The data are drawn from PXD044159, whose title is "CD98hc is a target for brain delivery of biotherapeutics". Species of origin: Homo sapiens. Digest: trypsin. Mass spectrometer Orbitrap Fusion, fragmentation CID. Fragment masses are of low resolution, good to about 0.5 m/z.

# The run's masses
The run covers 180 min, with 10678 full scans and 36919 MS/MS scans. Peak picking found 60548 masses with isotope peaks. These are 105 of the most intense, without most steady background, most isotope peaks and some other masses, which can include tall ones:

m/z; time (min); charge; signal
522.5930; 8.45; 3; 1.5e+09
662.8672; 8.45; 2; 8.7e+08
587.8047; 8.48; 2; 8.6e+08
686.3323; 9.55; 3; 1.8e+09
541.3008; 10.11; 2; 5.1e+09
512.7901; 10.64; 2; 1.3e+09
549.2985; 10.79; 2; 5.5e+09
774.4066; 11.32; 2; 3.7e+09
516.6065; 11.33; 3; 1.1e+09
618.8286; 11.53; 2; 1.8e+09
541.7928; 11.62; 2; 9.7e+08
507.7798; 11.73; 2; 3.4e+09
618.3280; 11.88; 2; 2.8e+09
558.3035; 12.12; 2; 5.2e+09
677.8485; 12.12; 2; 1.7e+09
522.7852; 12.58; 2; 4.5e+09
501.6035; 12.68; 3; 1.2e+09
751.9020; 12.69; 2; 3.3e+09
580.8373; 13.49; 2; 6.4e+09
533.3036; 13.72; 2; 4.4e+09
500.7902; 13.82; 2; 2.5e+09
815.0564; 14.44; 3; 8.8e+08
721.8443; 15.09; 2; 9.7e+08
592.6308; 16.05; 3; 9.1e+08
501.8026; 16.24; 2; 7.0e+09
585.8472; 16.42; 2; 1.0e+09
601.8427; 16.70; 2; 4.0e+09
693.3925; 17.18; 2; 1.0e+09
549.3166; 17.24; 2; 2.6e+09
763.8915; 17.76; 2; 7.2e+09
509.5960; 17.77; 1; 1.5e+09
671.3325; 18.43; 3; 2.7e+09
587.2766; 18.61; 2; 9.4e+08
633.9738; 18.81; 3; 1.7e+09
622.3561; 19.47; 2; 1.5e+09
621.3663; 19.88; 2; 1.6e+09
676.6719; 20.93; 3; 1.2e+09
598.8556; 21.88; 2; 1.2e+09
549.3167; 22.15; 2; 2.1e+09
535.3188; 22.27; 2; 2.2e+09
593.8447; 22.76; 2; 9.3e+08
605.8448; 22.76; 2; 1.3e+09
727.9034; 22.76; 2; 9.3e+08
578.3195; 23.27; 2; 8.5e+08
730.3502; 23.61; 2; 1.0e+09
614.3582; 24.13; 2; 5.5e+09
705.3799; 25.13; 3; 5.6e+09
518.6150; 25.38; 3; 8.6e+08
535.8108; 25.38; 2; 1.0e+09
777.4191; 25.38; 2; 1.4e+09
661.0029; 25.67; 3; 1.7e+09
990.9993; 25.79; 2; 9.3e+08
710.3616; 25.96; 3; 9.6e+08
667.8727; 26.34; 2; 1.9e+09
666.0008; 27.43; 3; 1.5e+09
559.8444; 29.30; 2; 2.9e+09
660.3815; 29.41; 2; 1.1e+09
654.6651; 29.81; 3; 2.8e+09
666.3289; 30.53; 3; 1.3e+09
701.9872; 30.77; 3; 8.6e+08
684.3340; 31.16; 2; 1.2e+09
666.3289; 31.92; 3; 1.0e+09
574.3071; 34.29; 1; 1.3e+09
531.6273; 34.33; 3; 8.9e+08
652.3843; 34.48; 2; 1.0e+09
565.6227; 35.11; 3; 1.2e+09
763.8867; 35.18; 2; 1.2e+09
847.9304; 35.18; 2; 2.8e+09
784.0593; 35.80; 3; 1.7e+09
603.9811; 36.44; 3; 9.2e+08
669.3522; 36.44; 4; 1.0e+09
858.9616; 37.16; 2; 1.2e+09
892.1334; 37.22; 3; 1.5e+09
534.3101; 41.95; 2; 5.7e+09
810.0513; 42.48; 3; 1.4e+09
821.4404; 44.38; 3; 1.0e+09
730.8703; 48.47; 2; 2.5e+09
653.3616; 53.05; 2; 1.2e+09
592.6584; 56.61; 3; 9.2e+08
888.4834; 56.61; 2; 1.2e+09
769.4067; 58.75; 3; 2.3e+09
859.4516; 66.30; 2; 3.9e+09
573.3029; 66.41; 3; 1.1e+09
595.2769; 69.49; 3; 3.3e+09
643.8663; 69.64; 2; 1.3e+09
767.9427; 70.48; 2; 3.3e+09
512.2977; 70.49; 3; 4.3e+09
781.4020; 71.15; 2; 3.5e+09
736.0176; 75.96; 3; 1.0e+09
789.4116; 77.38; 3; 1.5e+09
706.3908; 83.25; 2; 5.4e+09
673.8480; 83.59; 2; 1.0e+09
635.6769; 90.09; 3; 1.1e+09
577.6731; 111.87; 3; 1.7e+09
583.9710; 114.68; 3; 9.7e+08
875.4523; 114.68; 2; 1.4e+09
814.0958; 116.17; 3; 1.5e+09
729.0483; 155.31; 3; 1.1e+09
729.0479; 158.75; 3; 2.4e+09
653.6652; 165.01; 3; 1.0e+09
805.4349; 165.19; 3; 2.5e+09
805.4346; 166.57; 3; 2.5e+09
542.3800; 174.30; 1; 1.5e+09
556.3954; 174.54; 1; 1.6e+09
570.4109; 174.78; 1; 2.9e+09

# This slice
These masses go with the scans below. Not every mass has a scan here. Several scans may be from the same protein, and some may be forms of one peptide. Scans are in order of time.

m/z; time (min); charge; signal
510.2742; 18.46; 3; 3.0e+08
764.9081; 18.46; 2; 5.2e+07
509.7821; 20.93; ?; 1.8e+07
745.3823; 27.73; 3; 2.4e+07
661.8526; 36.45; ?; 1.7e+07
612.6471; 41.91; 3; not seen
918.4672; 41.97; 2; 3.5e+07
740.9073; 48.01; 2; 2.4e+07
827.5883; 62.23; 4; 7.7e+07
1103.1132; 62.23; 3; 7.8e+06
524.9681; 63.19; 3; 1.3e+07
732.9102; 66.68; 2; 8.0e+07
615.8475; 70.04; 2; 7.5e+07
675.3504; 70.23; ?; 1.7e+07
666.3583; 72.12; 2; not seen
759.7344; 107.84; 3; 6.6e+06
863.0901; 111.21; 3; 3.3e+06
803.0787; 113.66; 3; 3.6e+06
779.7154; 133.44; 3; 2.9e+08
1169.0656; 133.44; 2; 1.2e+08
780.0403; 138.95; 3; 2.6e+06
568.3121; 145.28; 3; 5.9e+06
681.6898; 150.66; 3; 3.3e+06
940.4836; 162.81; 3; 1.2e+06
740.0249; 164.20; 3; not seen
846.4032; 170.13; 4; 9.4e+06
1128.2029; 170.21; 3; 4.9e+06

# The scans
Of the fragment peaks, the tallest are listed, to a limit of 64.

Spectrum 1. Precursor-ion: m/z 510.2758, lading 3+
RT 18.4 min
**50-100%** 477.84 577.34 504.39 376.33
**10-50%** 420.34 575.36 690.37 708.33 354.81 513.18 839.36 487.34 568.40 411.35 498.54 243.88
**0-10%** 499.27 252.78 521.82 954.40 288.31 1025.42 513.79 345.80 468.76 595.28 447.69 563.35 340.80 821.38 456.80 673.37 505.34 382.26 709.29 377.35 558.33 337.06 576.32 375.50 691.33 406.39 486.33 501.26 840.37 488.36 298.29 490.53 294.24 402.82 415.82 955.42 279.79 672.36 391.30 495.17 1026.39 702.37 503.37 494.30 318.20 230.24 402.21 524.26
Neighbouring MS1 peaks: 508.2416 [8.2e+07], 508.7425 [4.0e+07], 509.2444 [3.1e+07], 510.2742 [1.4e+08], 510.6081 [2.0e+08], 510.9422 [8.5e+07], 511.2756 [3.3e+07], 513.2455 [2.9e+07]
Proposed peptide: HRTEALMDAQK[TMT6plex], probability 99%
Identified fragments: y1 = 376.33; y2(2+) = 252.78; y3 = 575.36; y3(2+) = 288.31; y4 = 690.37; b2 = 294.24; b4 = 524.26; b5 = 595.28; b5(2+) = 298.29; b6 = 708.33; b6(2+) = 354.81; b7 = 839.36; b7(2+) = 420.34; b8 = 954.40; b8(2+) = 477.84; b9 = 1025.42; b9(2+) = 513.18; b10(2+) = 577.34; y2-H2O = 486.33; y2-NH3 = 487.34; y3-NH3 = 558.33; y4-NH3 = 673.37; y5(2+) or b7-H2O(2+) = 411.35; y1 M+1 = 377.35; y2-NH3 M+1 = 488.36; y3 M+1 = 576.32; b6 M+1 = 709.29; b7 M+1 = 840.37; b8 M+1 = 955.42; b9 M+1 = 1026.39

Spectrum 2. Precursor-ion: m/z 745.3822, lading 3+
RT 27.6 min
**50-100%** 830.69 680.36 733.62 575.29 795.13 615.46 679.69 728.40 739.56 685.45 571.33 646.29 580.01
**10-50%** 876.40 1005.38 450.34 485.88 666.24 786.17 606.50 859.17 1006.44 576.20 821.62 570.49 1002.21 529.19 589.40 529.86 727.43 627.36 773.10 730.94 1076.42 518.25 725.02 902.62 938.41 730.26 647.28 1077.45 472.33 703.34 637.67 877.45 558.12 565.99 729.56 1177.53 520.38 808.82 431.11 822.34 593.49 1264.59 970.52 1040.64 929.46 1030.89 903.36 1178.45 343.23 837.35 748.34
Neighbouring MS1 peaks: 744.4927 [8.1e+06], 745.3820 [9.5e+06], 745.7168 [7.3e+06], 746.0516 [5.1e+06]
Proposed peptide: [TMT6plex]-RAGNSLAASTAEETAGSAQGR, probability 99%
Identified fragments: y4 = 431.11; y5 = 518.25; y6 = 575.29; y7 = 646.29; y9 = 876.40; y10 = 1005.38; y11 = 1076.42; y12 = 1177.53; y12(2+) = 589.40; y13 = 1264.59; b7(2+) = 450.34; b8 = 970.52; b8(2+) = 485.88; b9(2+) = 529.19; b10(2+) = 580.01; b11(2+) = 615.46; b12(2+) = 680.36; b14(2+) = 795.13; b15(2+) = 830.69; b16(2+) = 859.17; b17(2+) = 902.62; b18(2+) = 938.41; b19(2+) = 1002.21; b20(2+) = 1030.89; y3-NH3 = 343.23; y8-NH3 = 730.26; b9-NH3 = 1040.64; prec-H2O(3+) = 739.56; y6 M+1 = 576.20; y7 M+1 = 647.28; y9 M+1 = 877.45; y11 M+1 = 1077.45; y12 M+1 = 1178.45

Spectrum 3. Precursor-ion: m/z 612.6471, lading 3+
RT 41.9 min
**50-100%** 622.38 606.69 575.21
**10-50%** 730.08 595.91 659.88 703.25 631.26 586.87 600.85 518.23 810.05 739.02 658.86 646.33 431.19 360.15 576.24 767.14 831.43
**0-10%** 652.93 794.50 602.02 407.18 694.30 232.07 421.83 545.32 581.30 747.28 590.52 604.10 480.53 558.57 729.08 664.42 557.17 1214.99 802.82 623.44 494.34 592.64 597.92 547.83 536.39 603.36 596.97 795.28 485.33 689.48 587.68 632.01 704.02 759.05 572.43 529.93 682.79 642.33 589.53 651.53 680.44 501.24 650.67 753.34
Compared with scan 2, this peptide measures about 398.21 Da lighter. Recurring here: that scan's y4, y5, y6 and y7. Moved by the same mass, divided by the ion's charge: scan 2's b8 to 572.43 (b4 here), b14(2+) to 595.91 (b10(2+) here), b15(2+) to 631.26 (b11(2+) here), b16(2+) to 659.88 (b12(2+) here), b17(2+) to 703.25 (b13(2+) here).
Proposed peptide: [TMT6plex]-SLAASTAEETAGSAQGR, probability 99%
Identified fragments: y2 = 232.07; y3 = 360.15; y4 = 431.19; y5 = 518.23; y6 = 575.21; y7 = 646.33; y8 = 747.28; b4 = 572.43; b7 = 831.43; b9(2+) = 545.32; b10(2+) = 595.91; b11(2+) = 631.26; b12(2+) = 659.88; b13(2+) = 703.25; b14(2+) = 739.02; b15(2+) = 802.82; y6-H2O = 557.17; b10-H2O(2+) = 586.87; b11-H2O(2+) = 622.38; b14-H2O(2+) = 730.08; prec-H2O(3+) = 606.69; y6 M+1 = 576.24

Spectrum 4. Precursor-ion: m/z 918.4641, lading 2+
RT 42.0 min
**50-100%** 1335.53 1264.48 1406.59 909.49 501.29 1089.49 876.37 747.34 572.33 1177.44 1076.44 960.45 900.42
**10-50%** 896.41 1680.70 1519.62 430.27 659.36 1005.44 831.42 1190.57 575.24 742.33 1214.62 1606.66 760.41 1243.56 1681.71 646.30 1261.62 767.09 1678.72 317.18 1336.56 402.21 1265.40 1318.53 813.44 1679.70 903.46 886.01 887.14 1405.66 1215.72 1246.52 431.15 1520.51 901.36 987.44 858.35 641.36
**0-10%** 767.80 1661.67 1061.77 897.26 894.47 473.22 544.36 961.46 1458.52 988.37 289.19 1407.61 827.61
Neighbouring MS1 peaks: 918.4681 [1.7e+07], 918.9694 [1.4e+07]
Same neutral mass as scan 3, at another charge and at about the same time. The peaks in common include scan 3's b4, b7, y4, y6, y7 and y8.
Proposed peptide: [TMT6plex]-SLAASTAEETAGSAQGR, probability 99%
Identified fragments: y4 = 431.15; y6 = 575.24; y7 = 646.30; y8 = 747.34; y9 = 876.37; y10 = 1005.44; y11 = 1076.44; y12 = 1177.44; y13 = 1264.48; y14 = 1335.53; y15 = 1406.59; y16 = 1519.62; b1 = 317.18; b2 = 430.27; b3 = 501.29; b4 = 572.33; b5 = 659.36; b6 = 760.41; b7 = 831.42; b8 = 960.45; b9 = 1089.49; b10 = 1190.57; b11 = 1261.62; b13 = 1405.66; b16 = 1661.67; y9-H2O = 858.35; y10-H2O = 987.44; y13-H2O = 1246.52; b5-H2O = 641.36; b6-H2O = 742.33; b7-H2O = 813.44; b11-H2O = 1243.56; a1 = 289.19; a2 = 402.21; a3 = 473.22; a4 = 544.36; b12 or y14-NH3 = 1318.53; prec-H2O(2+) = 909.49; b8 M+1 = 961.46; y13 M+1 = 1265.40; y14 M+1 = 1336.56; y15 M+1 = 1407.61; y16 M+1 = 1520.51

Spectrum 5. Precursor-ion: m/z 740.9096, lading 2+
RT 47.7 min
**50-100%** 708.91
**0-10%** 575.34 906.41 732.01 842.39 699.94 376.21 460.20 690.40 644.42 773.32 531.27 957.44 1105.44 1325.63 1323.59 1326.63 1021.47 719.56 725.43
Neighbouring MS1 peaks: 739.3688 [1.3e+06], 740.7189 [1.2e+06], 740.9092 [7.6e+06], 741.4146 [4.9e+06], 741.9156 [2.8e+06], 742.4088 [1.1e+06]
Compared with scan 1, this peptide measures about 48.00 Da lighter. Shared peaks include that scan's y1 and y3. Moved by the same mass: scan 1's b8 to 906.41 (b6 here).
Proposed peptide: [TMT6plex]-TEALM[Oxidation]DAQK[TMT6plex], probability 99%
Identified fragments: y1 = 376.21; y3 = 575.34; b2 = 460.20; b3 = 531.27; b4 = 644.42; b6 = 906.41; prec-H2O(2+) = 732.01

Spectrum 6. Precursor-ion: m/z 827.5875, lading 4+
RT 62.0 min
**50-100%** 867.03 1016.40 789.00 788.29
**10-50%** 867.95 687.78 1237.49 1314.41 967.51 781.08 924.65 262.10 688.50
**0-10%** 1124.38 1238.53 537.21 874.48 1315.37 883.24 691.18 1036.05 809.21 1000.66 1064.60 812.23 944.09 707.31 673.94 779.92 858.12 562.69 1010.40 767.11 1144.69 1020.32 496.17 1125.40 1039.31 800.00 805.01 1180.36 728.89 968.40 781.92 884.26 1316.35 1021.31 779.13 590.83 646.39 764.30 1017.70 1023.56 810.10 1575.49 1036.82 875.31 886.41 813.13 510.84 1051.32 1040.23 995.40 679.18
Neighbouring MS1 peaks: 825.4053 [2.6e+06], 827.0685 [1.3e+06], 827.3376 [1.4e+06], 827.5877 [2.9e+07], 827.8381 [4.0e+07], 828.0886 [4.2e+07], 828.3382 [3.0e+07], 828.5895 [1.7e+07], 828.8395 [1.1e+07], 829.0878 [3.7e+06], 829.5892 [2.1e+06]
Proposed peptide: [TMT6plex]-TC[Carbamidomethyl]SEC[Carbamidomethyl]QELHWGDPGLQC[Carbamidomethyl]HAC[Carbamidomethyl]DC[Carbamidomethyl]DSR, probability 99%
Identified fragments: y2 = 262.10; y4 = 537.21; y6 = 812.23; y7 = 883.24; y8 = 1020.32; y9 = 1180.36; y9(2+) = 590.83; y13 = 1575.49; y13(2+) = 788.29; y15(2+) = 874.48; y16(2+) = 967.51; y17(2+) = 1036.05; b4 = 707.31; b6 = 995.40; b7 = 1124.38; b8 = 1237.49; b9(2+) = 687.78; b10(2+) = 781.08; b12(2+) = 867.03; b14(2+) = 944.09; b15(2+) = 1000.66; b16(2+) = 1064.60; b17(2+) = 1144.69; b21(3+) = 924.65; b23(3+) = 1016.40; y6 M+1 = 813.13; y7 M+1 = 884.26; y8 M+1 = 1021.31; b7 M+1 = 1125.40; b8 M+1 = 1238.53

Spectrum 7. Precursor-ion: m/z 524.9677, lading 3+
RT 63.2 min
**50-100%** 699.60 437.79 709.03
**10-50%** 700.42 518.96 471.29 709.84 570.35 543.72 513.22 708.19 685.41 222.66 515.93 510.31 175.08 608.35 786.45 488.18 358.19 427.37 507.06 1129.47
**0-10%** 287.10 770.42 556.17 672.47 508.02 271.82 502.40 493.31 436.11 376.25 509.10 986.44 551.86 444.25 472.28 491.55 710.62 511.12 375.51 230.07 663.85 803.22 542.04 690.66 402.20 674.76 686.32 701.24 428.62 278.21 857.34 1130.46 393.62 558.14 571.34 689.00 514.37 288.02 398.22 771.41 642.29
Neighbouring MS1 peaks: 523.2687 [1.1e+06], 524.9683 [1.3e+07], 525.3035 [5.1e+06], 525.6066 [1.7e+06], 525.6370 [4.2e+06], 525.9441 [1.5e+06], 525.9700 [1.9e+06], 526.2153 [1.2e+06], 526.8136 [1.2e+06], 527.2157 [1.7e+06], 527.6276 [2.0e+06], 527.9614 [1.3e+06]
Proposed peptide: [TMT6plex]-QLVEATEELRR, probability 99%
Identified fragments: y1 = 175.08; y3 = 444.25; y3(2+) = 222.66; y4(2+) = 287.10; y6(2+) = 402.20; y7(2+) = 437.79; y8(2+) = 502.40; y9(2+) = 551.86; y10(2+) = 608.35; b1 = 358.19; b2 = 471.29; b3 = 570.35; b5 = 770.42; b8 = 1129.47; b10(2+) = 699.60; y8-NH3 = 986.44; b6-H2O(2+) = 427.37; b8-H2O(2+) or y4-NH3 = 556.17; prec-H2O(3+) = 518.96; b2 M+1 = 472.28; b3 M+1 = 571.34; b5 M+1 = 771.41; b8 M+1 = 1130.46

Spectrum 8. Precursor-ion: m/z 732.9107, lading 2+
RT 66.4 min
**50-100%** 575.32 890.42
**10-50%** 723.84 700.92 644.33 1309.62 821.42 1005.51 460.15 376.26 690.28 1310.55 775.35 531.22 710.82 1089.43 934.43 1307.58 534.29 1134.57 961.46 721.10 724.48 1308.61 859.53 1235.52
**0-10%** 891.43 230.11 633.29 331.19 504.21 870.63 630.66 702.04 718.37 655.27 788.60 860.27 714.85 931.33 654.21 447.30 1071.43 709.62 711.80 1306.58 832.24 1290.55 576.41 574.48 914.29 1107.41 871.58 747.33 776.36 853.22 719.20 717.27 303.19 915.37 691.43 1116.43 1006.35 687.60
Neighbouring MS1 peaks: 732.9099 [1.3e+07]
Against scan 5, the neutral mass is about 16.00 Da lighter. Shared peaks include scan 5's b2, b3, b4, y1 and y3. Shifted by that mass: that scan's b6 to 890.42.
Proposed peptide: [TMT6plex]-TEALMDAQK[TMT6plex], probability 99%
Identified fragments: y1 = 376.26; y2 = 504.21; y3 = 575.32; y4 = 690.28; y5 = 821.42; y6 = 934.43; y7 = 1005.51; y8 = 1134.57; b1 = 331.19; b2 = 460.15; b3 = 531.22; b4 = 644.33; b5 = 775.35; b6 = 890.42; b7 = 961.46; b8 = 1089.43; b8-H2O = 1071.43; a1 = 303.19; prec-H2O(2+) = 723.84; y3 M+1 = 576.41; y4 M+1 = 691.43; b5 M+1 = 776.36; b6 M+1 = 891.43; y7 M+1 = 1006.35

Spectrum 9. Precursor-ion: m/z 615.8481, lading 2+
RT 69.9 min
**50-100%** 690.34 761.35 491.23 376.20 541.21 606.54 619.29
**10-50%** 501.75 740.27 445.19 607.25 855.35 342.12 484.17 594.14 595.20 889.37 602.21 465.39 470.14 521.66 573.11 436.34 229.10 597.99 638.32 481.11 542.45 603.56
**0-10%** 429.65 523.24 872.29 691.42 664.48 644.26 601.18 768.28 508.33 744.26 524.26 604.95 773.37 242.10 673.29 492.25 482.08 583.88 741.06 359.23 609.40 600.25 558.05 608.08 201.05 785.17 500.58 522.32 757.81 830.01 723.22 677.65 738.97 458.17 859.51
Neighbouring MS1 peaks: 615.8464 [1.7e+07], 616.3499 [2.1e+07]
Proposed peptide: DLLQAAQDK[TMT6plex], probability 99%
Identified fragments: y1 = 376.20; y2 = 491.23; y3 = 619.29; y4 = 690.34; y5 = 761.35; y6 = 889.37; y6(2+) = 445.19; y7(2+) = 501.75; b2 = 229.10; b3 = 342.12; b4 = 470.14; b5 = 541.21; b7 = 740.27; b8 = 855.35; y1-NH3 = 359.23; y3-NH3 = 602.21; y4-NH3 = 673.29; b5-H2O = 523.24; b7-NH3 = 723.22; a2 = 201.05; prec-H2O(2+) = 606.54; y2 M+1 = 492.25; y4 M+1 = 691.42

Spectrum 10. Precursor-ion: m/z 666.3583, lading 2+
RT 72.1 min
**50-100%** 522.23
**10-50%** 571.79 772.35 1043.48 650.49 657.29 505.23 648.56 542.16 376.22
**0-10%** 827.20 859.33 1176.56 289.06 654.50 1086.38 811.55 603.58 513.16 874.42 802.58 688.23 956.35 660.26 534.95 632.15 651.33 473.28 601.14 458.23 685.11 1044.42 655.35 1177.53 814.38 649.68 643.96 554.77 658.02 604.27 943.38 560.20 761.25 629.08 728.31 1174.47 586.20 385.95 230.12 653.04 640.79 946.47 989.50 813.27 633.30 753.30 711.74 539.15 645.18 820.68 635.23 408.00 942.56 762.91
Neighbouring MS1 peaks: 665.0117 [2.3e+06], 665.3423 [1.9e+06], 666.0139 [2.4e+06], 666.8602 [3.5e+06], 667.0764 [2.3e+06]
Proposed peptide: [Acetyl]-M[Oxidation]VPSSPAVEK[TMT6plex], probability 99%
Identified fragments: y1 = 376.22; y2 = 505.23; y3 = 604.27; y5 = 772.35; y6 = 859.33; y7 = 946.47; y8 = 1043.48; y8(2+) = 522.23; y9(2+) = 571.79; b2 = 289.06; b5 = 560.20; b7 = 728.31; b8 = 827.20; b9 = 956.35; y3-H2O = 586.20; b5-H2O = 542.16; y8 M+1 = 1044.42

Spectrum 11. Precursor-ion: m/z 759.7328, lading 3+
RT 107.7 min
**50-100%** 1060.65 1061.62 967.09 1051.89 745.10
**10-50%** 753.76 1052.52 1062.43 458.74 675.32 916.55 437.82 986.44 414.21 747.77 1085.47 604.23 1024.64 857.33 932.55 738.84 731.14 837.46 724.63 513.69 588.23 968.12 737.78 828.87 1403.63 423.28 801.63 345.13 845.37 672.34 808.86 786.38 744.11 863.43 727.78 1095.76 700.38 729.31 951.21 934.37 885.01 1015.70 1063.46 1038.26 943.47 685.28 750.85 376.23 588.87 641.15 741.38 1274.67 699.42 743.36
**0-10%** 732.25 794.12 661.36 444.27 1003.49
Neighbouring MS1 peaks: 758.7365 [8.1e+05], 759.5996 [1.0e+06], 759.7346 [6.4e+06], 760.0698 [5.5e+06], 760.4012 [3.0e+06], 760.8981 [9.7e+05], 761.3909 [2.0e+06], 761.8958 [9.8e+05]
Relative to scan 7, this peptide measures about 704.30 Da heavier. The peaks in common include that scan's y3 and y7(2+). Shifted by that mass, divided by the ion's charge: scan 7's b3 to 1274.67 (b11 here), b10(2+) to 1051.89 (b18(2+) here).
Proposed peptide: [TMT6plex]-N[Deamidated]TSAASTAQLVEATEELRR, probability 98%
Identified fragments: y3 = 444.27; y7(2+) = 437.82; y8 = 1003.49; y11(2+) = 672.34; y15(2+) = 837.46; y17(2+) = 916.55; y18(2+) = 967.09; b1 = 345.13; b4 = 604.23; b5 = 675.32; b7 = 863.43; b8 = 934.37; b10(2+) = 588.23; b11 = 1274.67; b12 = 1403.63; b13(2+) = 737.78; b18(2+) = 1051.89; y5-NH3 = 685.28; y6-NH3 = 786.38; y7-NH3 = 857.33; y8-NH3 = 986.44; b7-H2O = 845.37; prec-H2O(3+) = 753.76

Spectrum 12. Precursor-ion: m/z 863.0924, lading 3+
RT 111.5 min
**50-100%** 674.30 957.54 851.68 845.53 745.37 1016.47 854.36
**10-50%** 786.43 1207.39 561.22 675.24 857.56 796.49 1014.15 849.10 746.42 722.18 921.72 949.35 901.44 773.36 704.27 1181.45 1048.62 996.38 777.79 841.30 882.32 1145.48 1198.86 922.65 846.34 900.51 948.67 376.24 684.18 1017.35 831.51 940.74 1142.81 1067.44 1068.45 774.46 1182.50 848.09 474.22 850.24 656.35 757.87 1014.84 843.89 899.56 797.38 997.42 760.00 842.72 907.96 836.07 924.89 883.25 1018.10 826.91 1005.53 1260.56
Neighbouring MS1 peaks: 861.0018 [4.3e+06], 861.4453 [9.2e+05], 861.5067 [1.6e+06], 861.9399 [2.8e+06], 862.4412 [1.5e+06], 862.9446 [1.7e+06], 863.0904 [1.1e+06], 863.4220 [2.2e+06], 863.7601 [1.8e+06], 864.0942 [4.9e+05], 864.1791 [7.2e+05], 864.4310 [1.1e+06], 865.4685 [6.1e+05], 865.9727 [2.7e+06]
Proposed peptide: [TMT6plex]-DLTDVQDENFNANHALSGLER, probability 99%
Identified fragments: y4 = 474.22; y5 = 561.22; y7 = 745.37; y8 = 882.32; y9 = 996.38; y10 = 1067.44; y11 = 1181.45; y13(2+) = 722.18; y14(2+) = 786.43; y15(2+) = 843.89; y16(2+) = 907.96; y18(2+) = 1014.84; b5 = 773.36; b6 = 901.44; b7 = 1016.47; b8 = 1145.48; b10(2+) = 704.27; b12(2+) = 796.49; b14(2+) = 921.72; b16(2+) = 1014.15; b19(2+) = 1142.81; b20(2+) = 1207.39; b17-H2O(2+) = 1048.62; y6 or b4 = 674.30; y17(2+) or b15(2+) = 957.54; y7 M+1 = 746.42; b5 M+1 = 774.46; y8 M+1 = 883.25; y9 M+1 = 997.42; b7 M+1 = 1017.35; y11 M+1 = 1182.50

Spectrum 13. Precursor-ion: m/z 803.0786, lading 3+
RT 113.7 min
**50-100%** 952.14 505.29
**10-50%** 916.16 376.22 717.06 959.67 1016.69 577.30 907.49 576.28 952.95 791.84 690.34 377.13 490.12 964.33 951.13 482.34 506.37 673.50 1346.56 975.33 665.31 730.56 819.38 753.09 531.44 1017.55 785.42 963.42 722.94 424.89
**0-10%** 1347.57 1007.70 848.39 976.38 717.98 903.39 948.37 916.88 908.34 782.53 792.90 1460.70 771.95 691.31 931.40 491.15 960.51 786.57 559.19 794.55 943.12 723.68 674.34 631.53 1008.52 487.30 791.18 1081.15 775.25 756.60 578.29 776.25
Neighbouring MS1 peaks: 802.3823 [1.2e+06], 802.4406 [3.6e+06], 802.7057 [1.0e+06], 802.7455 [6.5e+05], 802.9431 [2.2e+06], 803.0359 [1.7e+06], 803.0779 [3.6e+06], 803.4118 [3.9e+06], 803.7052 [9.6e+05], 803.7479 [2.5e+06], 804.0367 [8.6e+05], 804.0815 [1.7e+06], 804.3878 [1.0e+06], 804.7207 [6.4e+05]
Proposed peptide: TQFLSPTQNESLLEENAEK[TMT6plex], probability 99%
Identified fragments: y1 = 376.22; y2 = 505.29; y3 = 576.28; y4 = 690.34; y5 = 819.38; y6 = 948.37; y7(2+) = 531.44; y9(2+) = 631.53; y11(2+) = 753.09; y14(2+) = 916.16; y15(2+) = 959.67; b4 = 490.12; b5 = 577.30; b7 = 775.25; b8 = 903.39; b12 = 1346.56; b13(2+) = 730.56; b16(2+) = 916.88; b17(2+) = 952.14; b18(2+) = 1016.69; y2-H2O = 487.30; y6-NH3 = 931.40; b17-H2O(2+) = 943.12; y2 M+1 = 506.37; b5 M+1 = 578.29; y4 M+1 = 691.31; b12 M+1 = 1347.57

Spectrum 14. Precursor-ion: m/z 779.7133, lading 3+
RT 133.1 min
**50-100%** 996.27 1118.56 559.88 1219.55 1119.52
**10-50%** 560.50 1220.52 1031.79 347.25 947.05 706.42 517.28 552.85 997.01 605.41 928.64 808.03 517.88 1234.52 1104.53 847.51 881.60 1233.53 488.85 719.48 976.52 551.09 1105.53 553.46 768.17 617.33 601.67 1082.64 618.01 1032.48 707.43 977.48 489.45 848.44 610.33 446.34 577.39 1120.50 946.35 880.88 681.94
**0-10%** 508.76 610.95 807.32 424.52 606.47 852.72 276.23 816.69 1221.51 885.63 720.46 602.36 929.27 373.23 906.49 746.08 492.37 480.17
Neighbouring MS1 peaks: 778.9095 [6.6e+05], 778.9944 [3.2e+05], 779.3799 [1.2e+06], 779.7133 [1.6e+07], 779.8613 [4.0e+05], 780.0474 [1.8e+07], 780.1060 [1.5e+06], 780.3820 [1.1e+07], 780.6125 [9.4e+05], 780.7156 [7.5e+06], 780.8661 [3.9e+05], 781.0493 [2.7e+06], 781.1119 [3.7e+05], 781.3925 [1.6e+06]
Proposed peptide: [TMT6plex]-DFLNQEGADPDSIEMVATR, probability 99%
Identified fragments: y2 = 276.23; y3 = 347.25; y4 = 446.34; y5 = 577.39; y6 = 706.42; y8 = 906.49; y10 = 1118.56; y10(2+) = 559.88; y11 = 1233.53; y11(2+) = 617.33; y14(2+) = 746.08; y18(2+) = 997.01; b2 = 492.37; b3 = 605.41; b4 = 719.48; b5 = 847.51; b6 = 976.52; b8 = 1104.53; b9 = 1219.55; b9(2+) = 610.33; b13(2+) = 816.69; b14(2+) = 880.88; b16(2+) = 996.27; b17(2+) = 1031.79; b3 M+1 = 606.47; y6 M+1 = 707.43; b4 M+1 = 720.46; b5 M+1 = 848.44; b6 M+1 = 977.48; b8 M+1 = 1105.53; y10 M+1 = 1119.52; b9 M+1 = 1220.52

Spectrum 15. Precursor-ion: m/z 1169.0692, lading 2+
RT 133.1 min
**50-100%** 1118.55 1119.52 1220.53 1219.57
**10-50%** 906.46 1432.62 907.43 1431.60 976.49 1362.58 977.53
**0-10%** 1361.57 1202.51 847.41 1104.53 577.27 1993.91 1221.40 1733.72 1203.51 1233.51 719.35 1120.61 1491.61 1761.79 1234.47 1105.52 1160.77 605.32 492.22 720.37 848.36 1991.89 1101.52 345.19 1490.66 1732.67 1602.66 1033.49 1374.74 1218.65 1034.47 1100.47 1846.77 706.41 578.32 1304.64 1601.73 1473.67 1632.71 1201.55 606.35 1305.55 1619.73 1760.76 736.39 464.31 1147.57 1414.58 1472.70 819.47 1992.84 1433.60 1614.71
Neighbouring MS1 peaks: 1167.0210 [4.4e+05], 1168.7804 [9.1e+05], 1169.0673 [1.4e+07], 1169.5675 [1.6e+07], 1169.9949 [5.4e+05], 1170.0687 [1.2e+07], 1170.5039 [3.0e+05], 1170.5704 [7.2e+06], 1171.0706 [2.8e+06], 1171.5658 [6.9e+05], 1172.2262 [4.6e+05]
Same neutral mass as scan 14, at another charge and at about the same time. The peaks in common include scan 14's b6, b8, b9, y5, y6, y8, y10 and y11.
Proposed peptide: [TMT6plex]-DFLNQEGADPDSIEMVATR, probability 99%
Identified fragments: y5 = 577.27; y6 = 706.41; y8 = 906.46; y10 = 1118.55; y11 = 1233.51; y12 = 1304.64; y13 = 1361.57; y16 = 1732.67; b1 = 345.19; b2 = 492.22; b3 = 605.32; b4 = 719.35; b5 = 847.41; b6 = 976.49; b7 = 1033.49; b8 = 1104.53; b9 = 1219.57; b11 = 1431.60; b14 = 1760.76; y10-H2O = 1100.47; y10-NH3 = 1101.52; y14-H2O = 1472.70; y14-NH3 = 1473.67; y15-NH3 = 1601.73; b9-H2O = 1201.55; b9-NH3 = 1202.51; b11-NH3 = 1414.58; b13-NH3 = 1614.71; a2 = 464.31; y5 M+1 = 578.32; b3 M+1 = 606.35; b5 M+1 = 848.36; y8 M+1 = 907.43; b6 M+1 = 977.53; b8 M+1 = 1105.52; b9-NH3 M+1 = 1203.51; y11 M+1 = 1234.47; y12 M+1 = 1305.55

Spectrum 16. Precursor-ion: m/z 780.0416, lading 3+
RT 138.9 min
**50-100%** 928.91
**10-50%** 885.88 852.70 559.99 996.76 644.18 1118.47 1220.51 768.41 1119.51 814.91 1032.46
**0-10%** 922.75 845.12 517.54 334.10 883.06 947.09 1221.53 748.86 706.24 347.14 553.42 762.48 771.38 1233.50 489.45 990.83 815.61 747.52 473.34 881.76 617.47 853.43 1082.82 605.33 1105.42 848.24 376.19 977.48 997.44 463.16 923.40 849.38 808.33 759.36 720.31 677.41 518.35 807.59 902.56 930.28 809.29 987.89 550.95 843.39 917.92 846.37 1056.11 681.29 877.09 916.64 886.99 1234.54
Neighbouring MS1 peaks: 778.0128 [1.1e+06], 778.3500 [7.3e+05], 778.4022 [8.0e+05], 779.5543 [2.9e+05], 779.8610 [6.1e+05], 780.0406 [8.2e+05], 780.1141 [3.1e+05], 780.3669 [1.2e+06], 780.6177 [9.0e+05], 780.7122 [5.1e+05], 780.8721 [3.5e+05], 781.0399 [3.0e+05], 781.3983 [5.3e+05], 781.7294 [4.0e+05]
Against scan 15, this peptide measures about 0.98 Da heavier. Recurring here: that scan's b3, y6, y10 and y11.
Proposed peptide: [TMT6plex]-DFLN[Deamidated]QEGADPDSIEMVATR, probability 90%; [TMT6plex]-DFLNQ[Deamidated]EGADPDSIEMVATR, probability 10%
Positional isomers that this scan does not fully resolve.
Identified fragments for the leading candidate: y3 = 347.14; y6 = 706.24; y10 = 1118.47; y10(2+) = 559.99; y11 = 1233.50; y11(2+) = 617.47; y13(2+) = 681.29; y18(2+) = 997.44; b3 = 605.33; b4 = 720.31; b5 = 848.24; b6 = 977.48; b8 = 1105.42; b9 = 1220.51; b15(2+) = 947.09; b16(2+) = 996.76; b17(2+) = 1032.46; y10 M+1 = 1119.51; b9 M+1 = 1221.53; y11 M+1 = 1234.54

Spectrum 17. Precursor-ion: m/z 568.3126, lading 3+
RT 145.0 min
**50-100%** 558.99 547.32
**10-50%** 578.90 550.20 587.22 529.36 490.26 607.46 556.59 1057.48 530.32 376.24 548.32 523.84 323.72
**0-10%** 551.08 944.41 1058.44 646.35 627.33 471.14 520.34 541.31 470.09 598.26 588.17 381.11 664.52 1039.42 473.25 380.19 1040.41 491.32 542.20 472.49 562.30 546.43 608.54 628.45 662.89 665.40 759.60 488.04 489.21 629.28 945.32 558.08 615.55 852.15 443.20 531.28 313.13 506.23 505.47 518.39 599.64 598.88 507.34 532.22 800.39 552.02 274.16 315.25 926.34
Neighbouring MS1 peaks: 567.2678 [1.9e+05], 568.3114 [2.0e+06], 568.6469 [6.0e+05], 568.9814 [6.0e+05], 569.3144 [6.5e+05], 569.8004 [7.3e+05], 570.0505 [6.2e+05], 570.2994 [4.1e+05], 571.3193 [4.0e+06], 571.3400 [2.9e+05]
Proposed peptide: GSVEDIP[Oxidation]VMLVGNK[TMT6plex], probability 60%; GSVEDIPVM[Oxidation]LVGNK[TMT6plex], probability 35%
Positional isomers that this scan does not fully resolve.
Identified fragments for the leading candidate: y1 = 376.24; y2 = 490.26; y3 = 547.32; y3(2+) = 274.16; y4 = 646.35; y4(2+) = 323.72; y5 = 759.60; b9 = 944.41; b10 = 1057.48; b11(2+) = 578.90; b12(2+) = 607.46; b10(2+) or y3-H2O = 529.36; y2 M+1 = 491.32; y3 M+1 = 548.32; b9 M+1 = 945.32; b10 M+1 = 1058.44

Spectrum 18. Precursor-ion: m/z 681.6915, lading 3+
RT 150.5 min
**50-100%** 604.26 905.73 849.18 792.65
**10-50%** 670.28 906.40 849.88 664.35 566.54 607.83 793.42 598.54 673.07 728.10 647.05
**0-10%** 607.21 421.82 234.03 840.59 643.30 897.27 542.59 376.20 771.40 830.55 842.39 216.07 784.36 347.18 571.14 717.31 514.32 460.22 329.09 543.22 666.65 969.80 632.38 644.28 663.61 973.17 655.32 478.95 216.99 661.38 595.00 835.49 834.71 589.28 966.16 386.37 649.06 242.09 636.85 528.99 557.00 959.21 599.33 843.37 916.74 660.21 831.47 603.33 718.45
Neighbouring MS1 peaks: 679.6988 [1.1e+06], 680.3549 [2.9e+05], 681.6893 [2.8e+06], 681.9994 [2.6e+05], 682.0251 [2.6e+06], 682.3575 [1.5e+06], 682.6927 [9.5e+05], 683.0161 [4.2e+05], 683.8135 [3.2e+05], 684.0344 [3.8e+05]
Proposed peptide: [TMT6plex]-GQVEQANQELQELIQS, probability 90%
Identified fragments: y2 = 234.03; y3 = 347.18; y4 = 460.22; y5 = 589.28; y6 = 717.31; y7 = 830.55; b3 = 514.32; b4 = 643.30; b5 = 771.40; b6 = 842.39; b9(2+) = 607.21; b11(2+) = 728.10; b12(2+) = 792.65; b13(2+) = 849.18; b14(2+) = 905.73; y2-H2O = 216.07; b9-H2O(2+) = 598.54; y6 M+1 = 718.45; y7 M+1 = 831.47; b6 M+1 = 843.37

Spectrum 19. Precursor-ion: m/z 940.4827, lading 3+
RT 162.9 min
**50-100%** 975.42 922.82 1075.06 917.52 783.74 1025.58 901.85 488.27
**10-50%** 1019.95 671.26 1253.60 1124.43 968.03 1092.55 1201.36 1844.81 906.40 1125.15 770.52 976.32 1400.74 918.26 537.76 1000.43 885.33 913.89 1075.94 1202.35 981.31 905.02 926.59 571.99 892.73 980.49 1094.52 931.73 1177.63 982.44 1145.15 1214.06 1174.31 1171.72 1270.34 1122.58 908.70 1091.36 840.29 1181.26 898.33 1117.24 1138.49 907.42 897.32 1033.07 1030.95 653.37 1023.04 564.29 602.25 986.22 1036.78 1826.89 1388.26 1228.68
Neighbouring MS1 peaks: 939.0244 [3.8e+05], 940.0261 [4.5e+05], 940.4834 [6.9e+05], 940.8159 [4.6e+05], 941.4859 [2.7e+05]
Proposed peptide: ETELVVVDTPGIFDTEVPNAETSK[TMT6plex], probability 99%
Identified fragments: y3 = 564.29; y7 = 975.42; y7(2+) = 488.27; y8(2+) = 537.76; y9(2+) = 602.25; y12(2+) = 783.74; y13(2+) = 840.29; y15(2+) = 917.52; y16(2+) = 968.03; y17(2+) = 1025.58; y18(2+) = 1075.06; y19(2+) = 1124.43; y20(2+) = 1174.31; b6 = 671.26; b7 = 770.52; b8 = 885.33; b12 = 1253.60; b13 = 1400.74; b17 = 1844.81; b17(2+) = 922.82; b11-H2O = 1122.58; b17-H2O = 1826.89; b17-H2O(2+) = 913.89; y7 M+1 = 976.32

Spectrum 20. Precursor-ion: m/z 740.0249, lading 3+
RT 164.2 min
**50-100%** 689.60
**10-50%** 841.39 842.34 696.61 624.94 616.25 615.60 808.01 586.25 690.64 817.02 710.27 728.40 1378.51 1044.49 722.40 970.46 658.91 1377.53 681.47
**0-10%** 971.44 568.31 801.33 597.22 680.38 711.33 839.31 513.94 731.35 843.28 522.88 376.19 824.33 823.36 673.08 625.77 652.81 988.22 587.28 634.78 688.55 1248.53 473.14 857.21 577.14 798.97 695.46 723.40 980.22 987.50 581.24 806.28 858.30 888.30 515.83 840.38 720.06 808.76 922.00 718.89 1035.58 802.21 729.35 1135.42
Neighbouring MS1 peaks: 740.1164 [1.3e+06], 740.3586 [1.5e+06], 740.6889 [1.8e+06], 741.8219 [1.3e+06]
Proposed peptide: [TMT6plex]-WQEQSC[Carbamidomethyl]SLEPSAPEDLL, probability 90%
Identified fragments: y5 = 586.25; y8 = 841.39; y9 = 970.46; b4 = 801.33; b5 = 888.30; b7 = 1135.42; b8 = 1248.53; b8(2+) = 624.94; b9 = 1377.53; b9(2+) = 689.60; b12(2+) = 817.02; b15(2+) = 987.50; y8-H2O = 823.36; b9-H2O(2+) = 680.38; b12-H2O(2+) = 808.01; y5-H2O or b7(2+) = 568.31; b8-H2O(2+) or b8-NH3(2+) = 616.25; y5 M+1 = 587.28; b4 M+1 = 802.21; y8 M+1 = 842.34; y9 M+1 = 971.44

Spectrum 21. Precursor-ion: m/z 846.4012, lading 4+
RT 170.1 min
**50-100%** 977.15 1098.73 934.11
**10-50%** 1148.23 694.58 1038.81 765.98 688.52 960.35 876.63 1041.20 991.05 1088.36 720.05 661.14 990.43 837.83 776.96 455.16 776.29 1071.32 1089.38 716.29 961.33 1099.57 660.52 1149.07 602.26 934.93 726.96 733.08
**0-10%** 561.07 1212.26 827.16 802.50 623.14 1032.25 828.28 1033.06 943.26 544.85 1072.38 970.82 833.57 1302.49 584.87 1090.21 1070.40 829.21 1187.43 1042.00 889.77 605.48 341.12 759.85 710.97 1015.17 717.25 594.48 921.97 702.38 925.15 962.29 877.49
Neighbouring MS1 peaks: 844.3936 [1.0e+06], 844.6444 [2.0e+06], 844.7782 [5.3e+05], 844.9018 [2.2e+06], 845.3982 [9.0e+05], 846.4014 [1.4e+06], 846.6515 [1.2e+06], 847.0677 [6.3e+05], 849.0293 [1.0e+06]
Proposed peptide: [TMT6plex]-EIGEATEHLTQLEADLTDVQDENFNANH, probability 99%
Identified fragments: y3 = 341.12; y4 = 455.16; y5 = 602.26; y6 = 716.29; y8 = 960.35; y9 = 1088.36; y9(2+) = 544.85; y10 = 1187.43; y10(2+) = 594.48; y11 = 1302.49; y12(2+) = 702.38; b9(2+) = 605.48; b11(2+) = 720.05; b12(2+) = 776.29; b14(2+) = 876.63; b15(2+) = 934.11; b16(2+) = 990.43; b17(2+) = 1041.20; b18(2+) = 1098.73; b19(2+) = 1148.23; b20(2+) = 1212.26; y8-NH3 = 943.26; y9-H2O = 1070.40; y9-NH3 = 1071.32; b17-H2O(2+) = 1032.25; y6 M+1 = 717.25; y8 M+1 = 961.33; y9-NH3 M+1 = 1072.38; y9 M+1 = 1089.38

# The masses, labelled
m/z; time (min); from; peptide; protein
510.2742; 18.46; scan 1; HRTEALMDAQK[TMT6plex]; LAMB2
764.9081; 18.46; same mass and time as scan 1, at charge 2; HRTEALMDAQK[TMT6plex]; LAMB2
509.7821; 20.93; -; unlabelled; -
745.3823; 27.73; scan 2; [TMT6plex]-RAGNSLAASTAEETAGSAQGR; LAMB2
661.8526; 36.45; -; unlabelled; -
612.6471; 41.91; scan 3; [TMT6plex]-SLAASTAEETAGSAQGR; LAMB2
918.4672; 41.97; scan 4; [TMT6plex]-SLAASTAEETAGSAQGR; LAMB2
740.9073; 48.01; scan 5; [TMT6plex]-TEALM[Oxidation]DAQK[TMT6plex]; LAMB2
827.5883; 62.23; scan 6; [TMT6plex]-TC[Carbamidomethyl]SEC[Carbamidomethyl]QELHWGDPGLQC[Carbamidomethyl]HAC[Carbamidomethyl]DC[Carbamidomethyl]DSR; LAMB2
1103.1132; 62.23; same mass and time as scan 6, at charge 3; [TMT6plex]-TC[Carbamidomethyl]SEC[Carbamidomethyl]QELHWGDPGLQC[Carbamidomethyl]HAC[Carbamidomethyl]DC[Carbamidomethyl]DSR; LAMB2
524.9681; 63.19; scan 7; [TMT6plex]-QLVEATEELRR; LAMB2
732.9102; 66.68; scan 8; [TMT6plex]-TEALMDAQK[TMT6plex]; LAMB2
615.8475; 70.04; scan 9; DLLQAAQDK[TMT6plex]; LAMB2
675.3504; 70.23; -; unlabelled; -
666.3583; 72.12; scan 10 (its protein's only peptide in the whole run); [Acetyl]-M[Oxidation]VPSSPAVEK[TMT6plex]; SLC19A1 (rests on one peptide)
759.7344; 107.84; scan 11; [TMT6plex]-N[Deamidated]TSAASTAQLVEATEELRR; LAMB2
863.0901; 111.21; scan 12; [TMT6plex]-DLTDVQDENFNANHALSGLER; LAMB2
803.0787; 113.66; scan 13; TQFLSPTQNESLLEENAEK[TMT6plex]; AP3B2
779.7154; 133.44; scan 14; [TMT6plex]-DFLNQEGADPDSIEMVATR; LAMB2
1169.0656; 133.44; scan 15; [TMT6plex]-DFLNQEGADPDSIEMVATR; LAMB2
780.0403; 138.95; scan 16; [TMT6plex]-DFLN[Deamidated]QEGADPDSIEMVATR (site uncertain); LAMB2
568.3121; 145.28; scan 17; GSVEDIP[Oxidation]VMLVGNK[TMT6plex] (site uncertain); DIRAS1
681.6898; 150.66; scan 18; [TMT6plex]-GQVEQANQELQELIQS; LAMB2
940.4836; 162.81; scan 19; ETELVVVDTPGIFDTEVPNAETSK[TMT6plex]; GIMAP4
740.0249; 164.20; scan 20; [TMT6plex]-WQEQSC[Carbamidomethyl]SLEPSAPEDLL; PALD1
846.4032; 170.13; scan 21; [TMT6plex]-EIGEATEHLTQLEADLTDVQDENFNANH; LAMB2
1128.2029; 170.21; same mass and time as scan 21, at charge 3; [TMT6plex]-EIGEATEHLTQLEADLTDVQDENFNANH; LAMB2

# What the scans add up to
- Scans 1, 2, 3, 4, 5, 6, 7, 8, 9, 11, 12, 14, 15, 16, 18 and 21: 12 peptides of Laminin subunit beta-2 (LAMB2, P55268). These scans cover residues 1124-1148, 1249-1302, 1366-1376, 1503-1518, 1521-1539, 1674-1694 and 1740-1748 of its 1798 residues.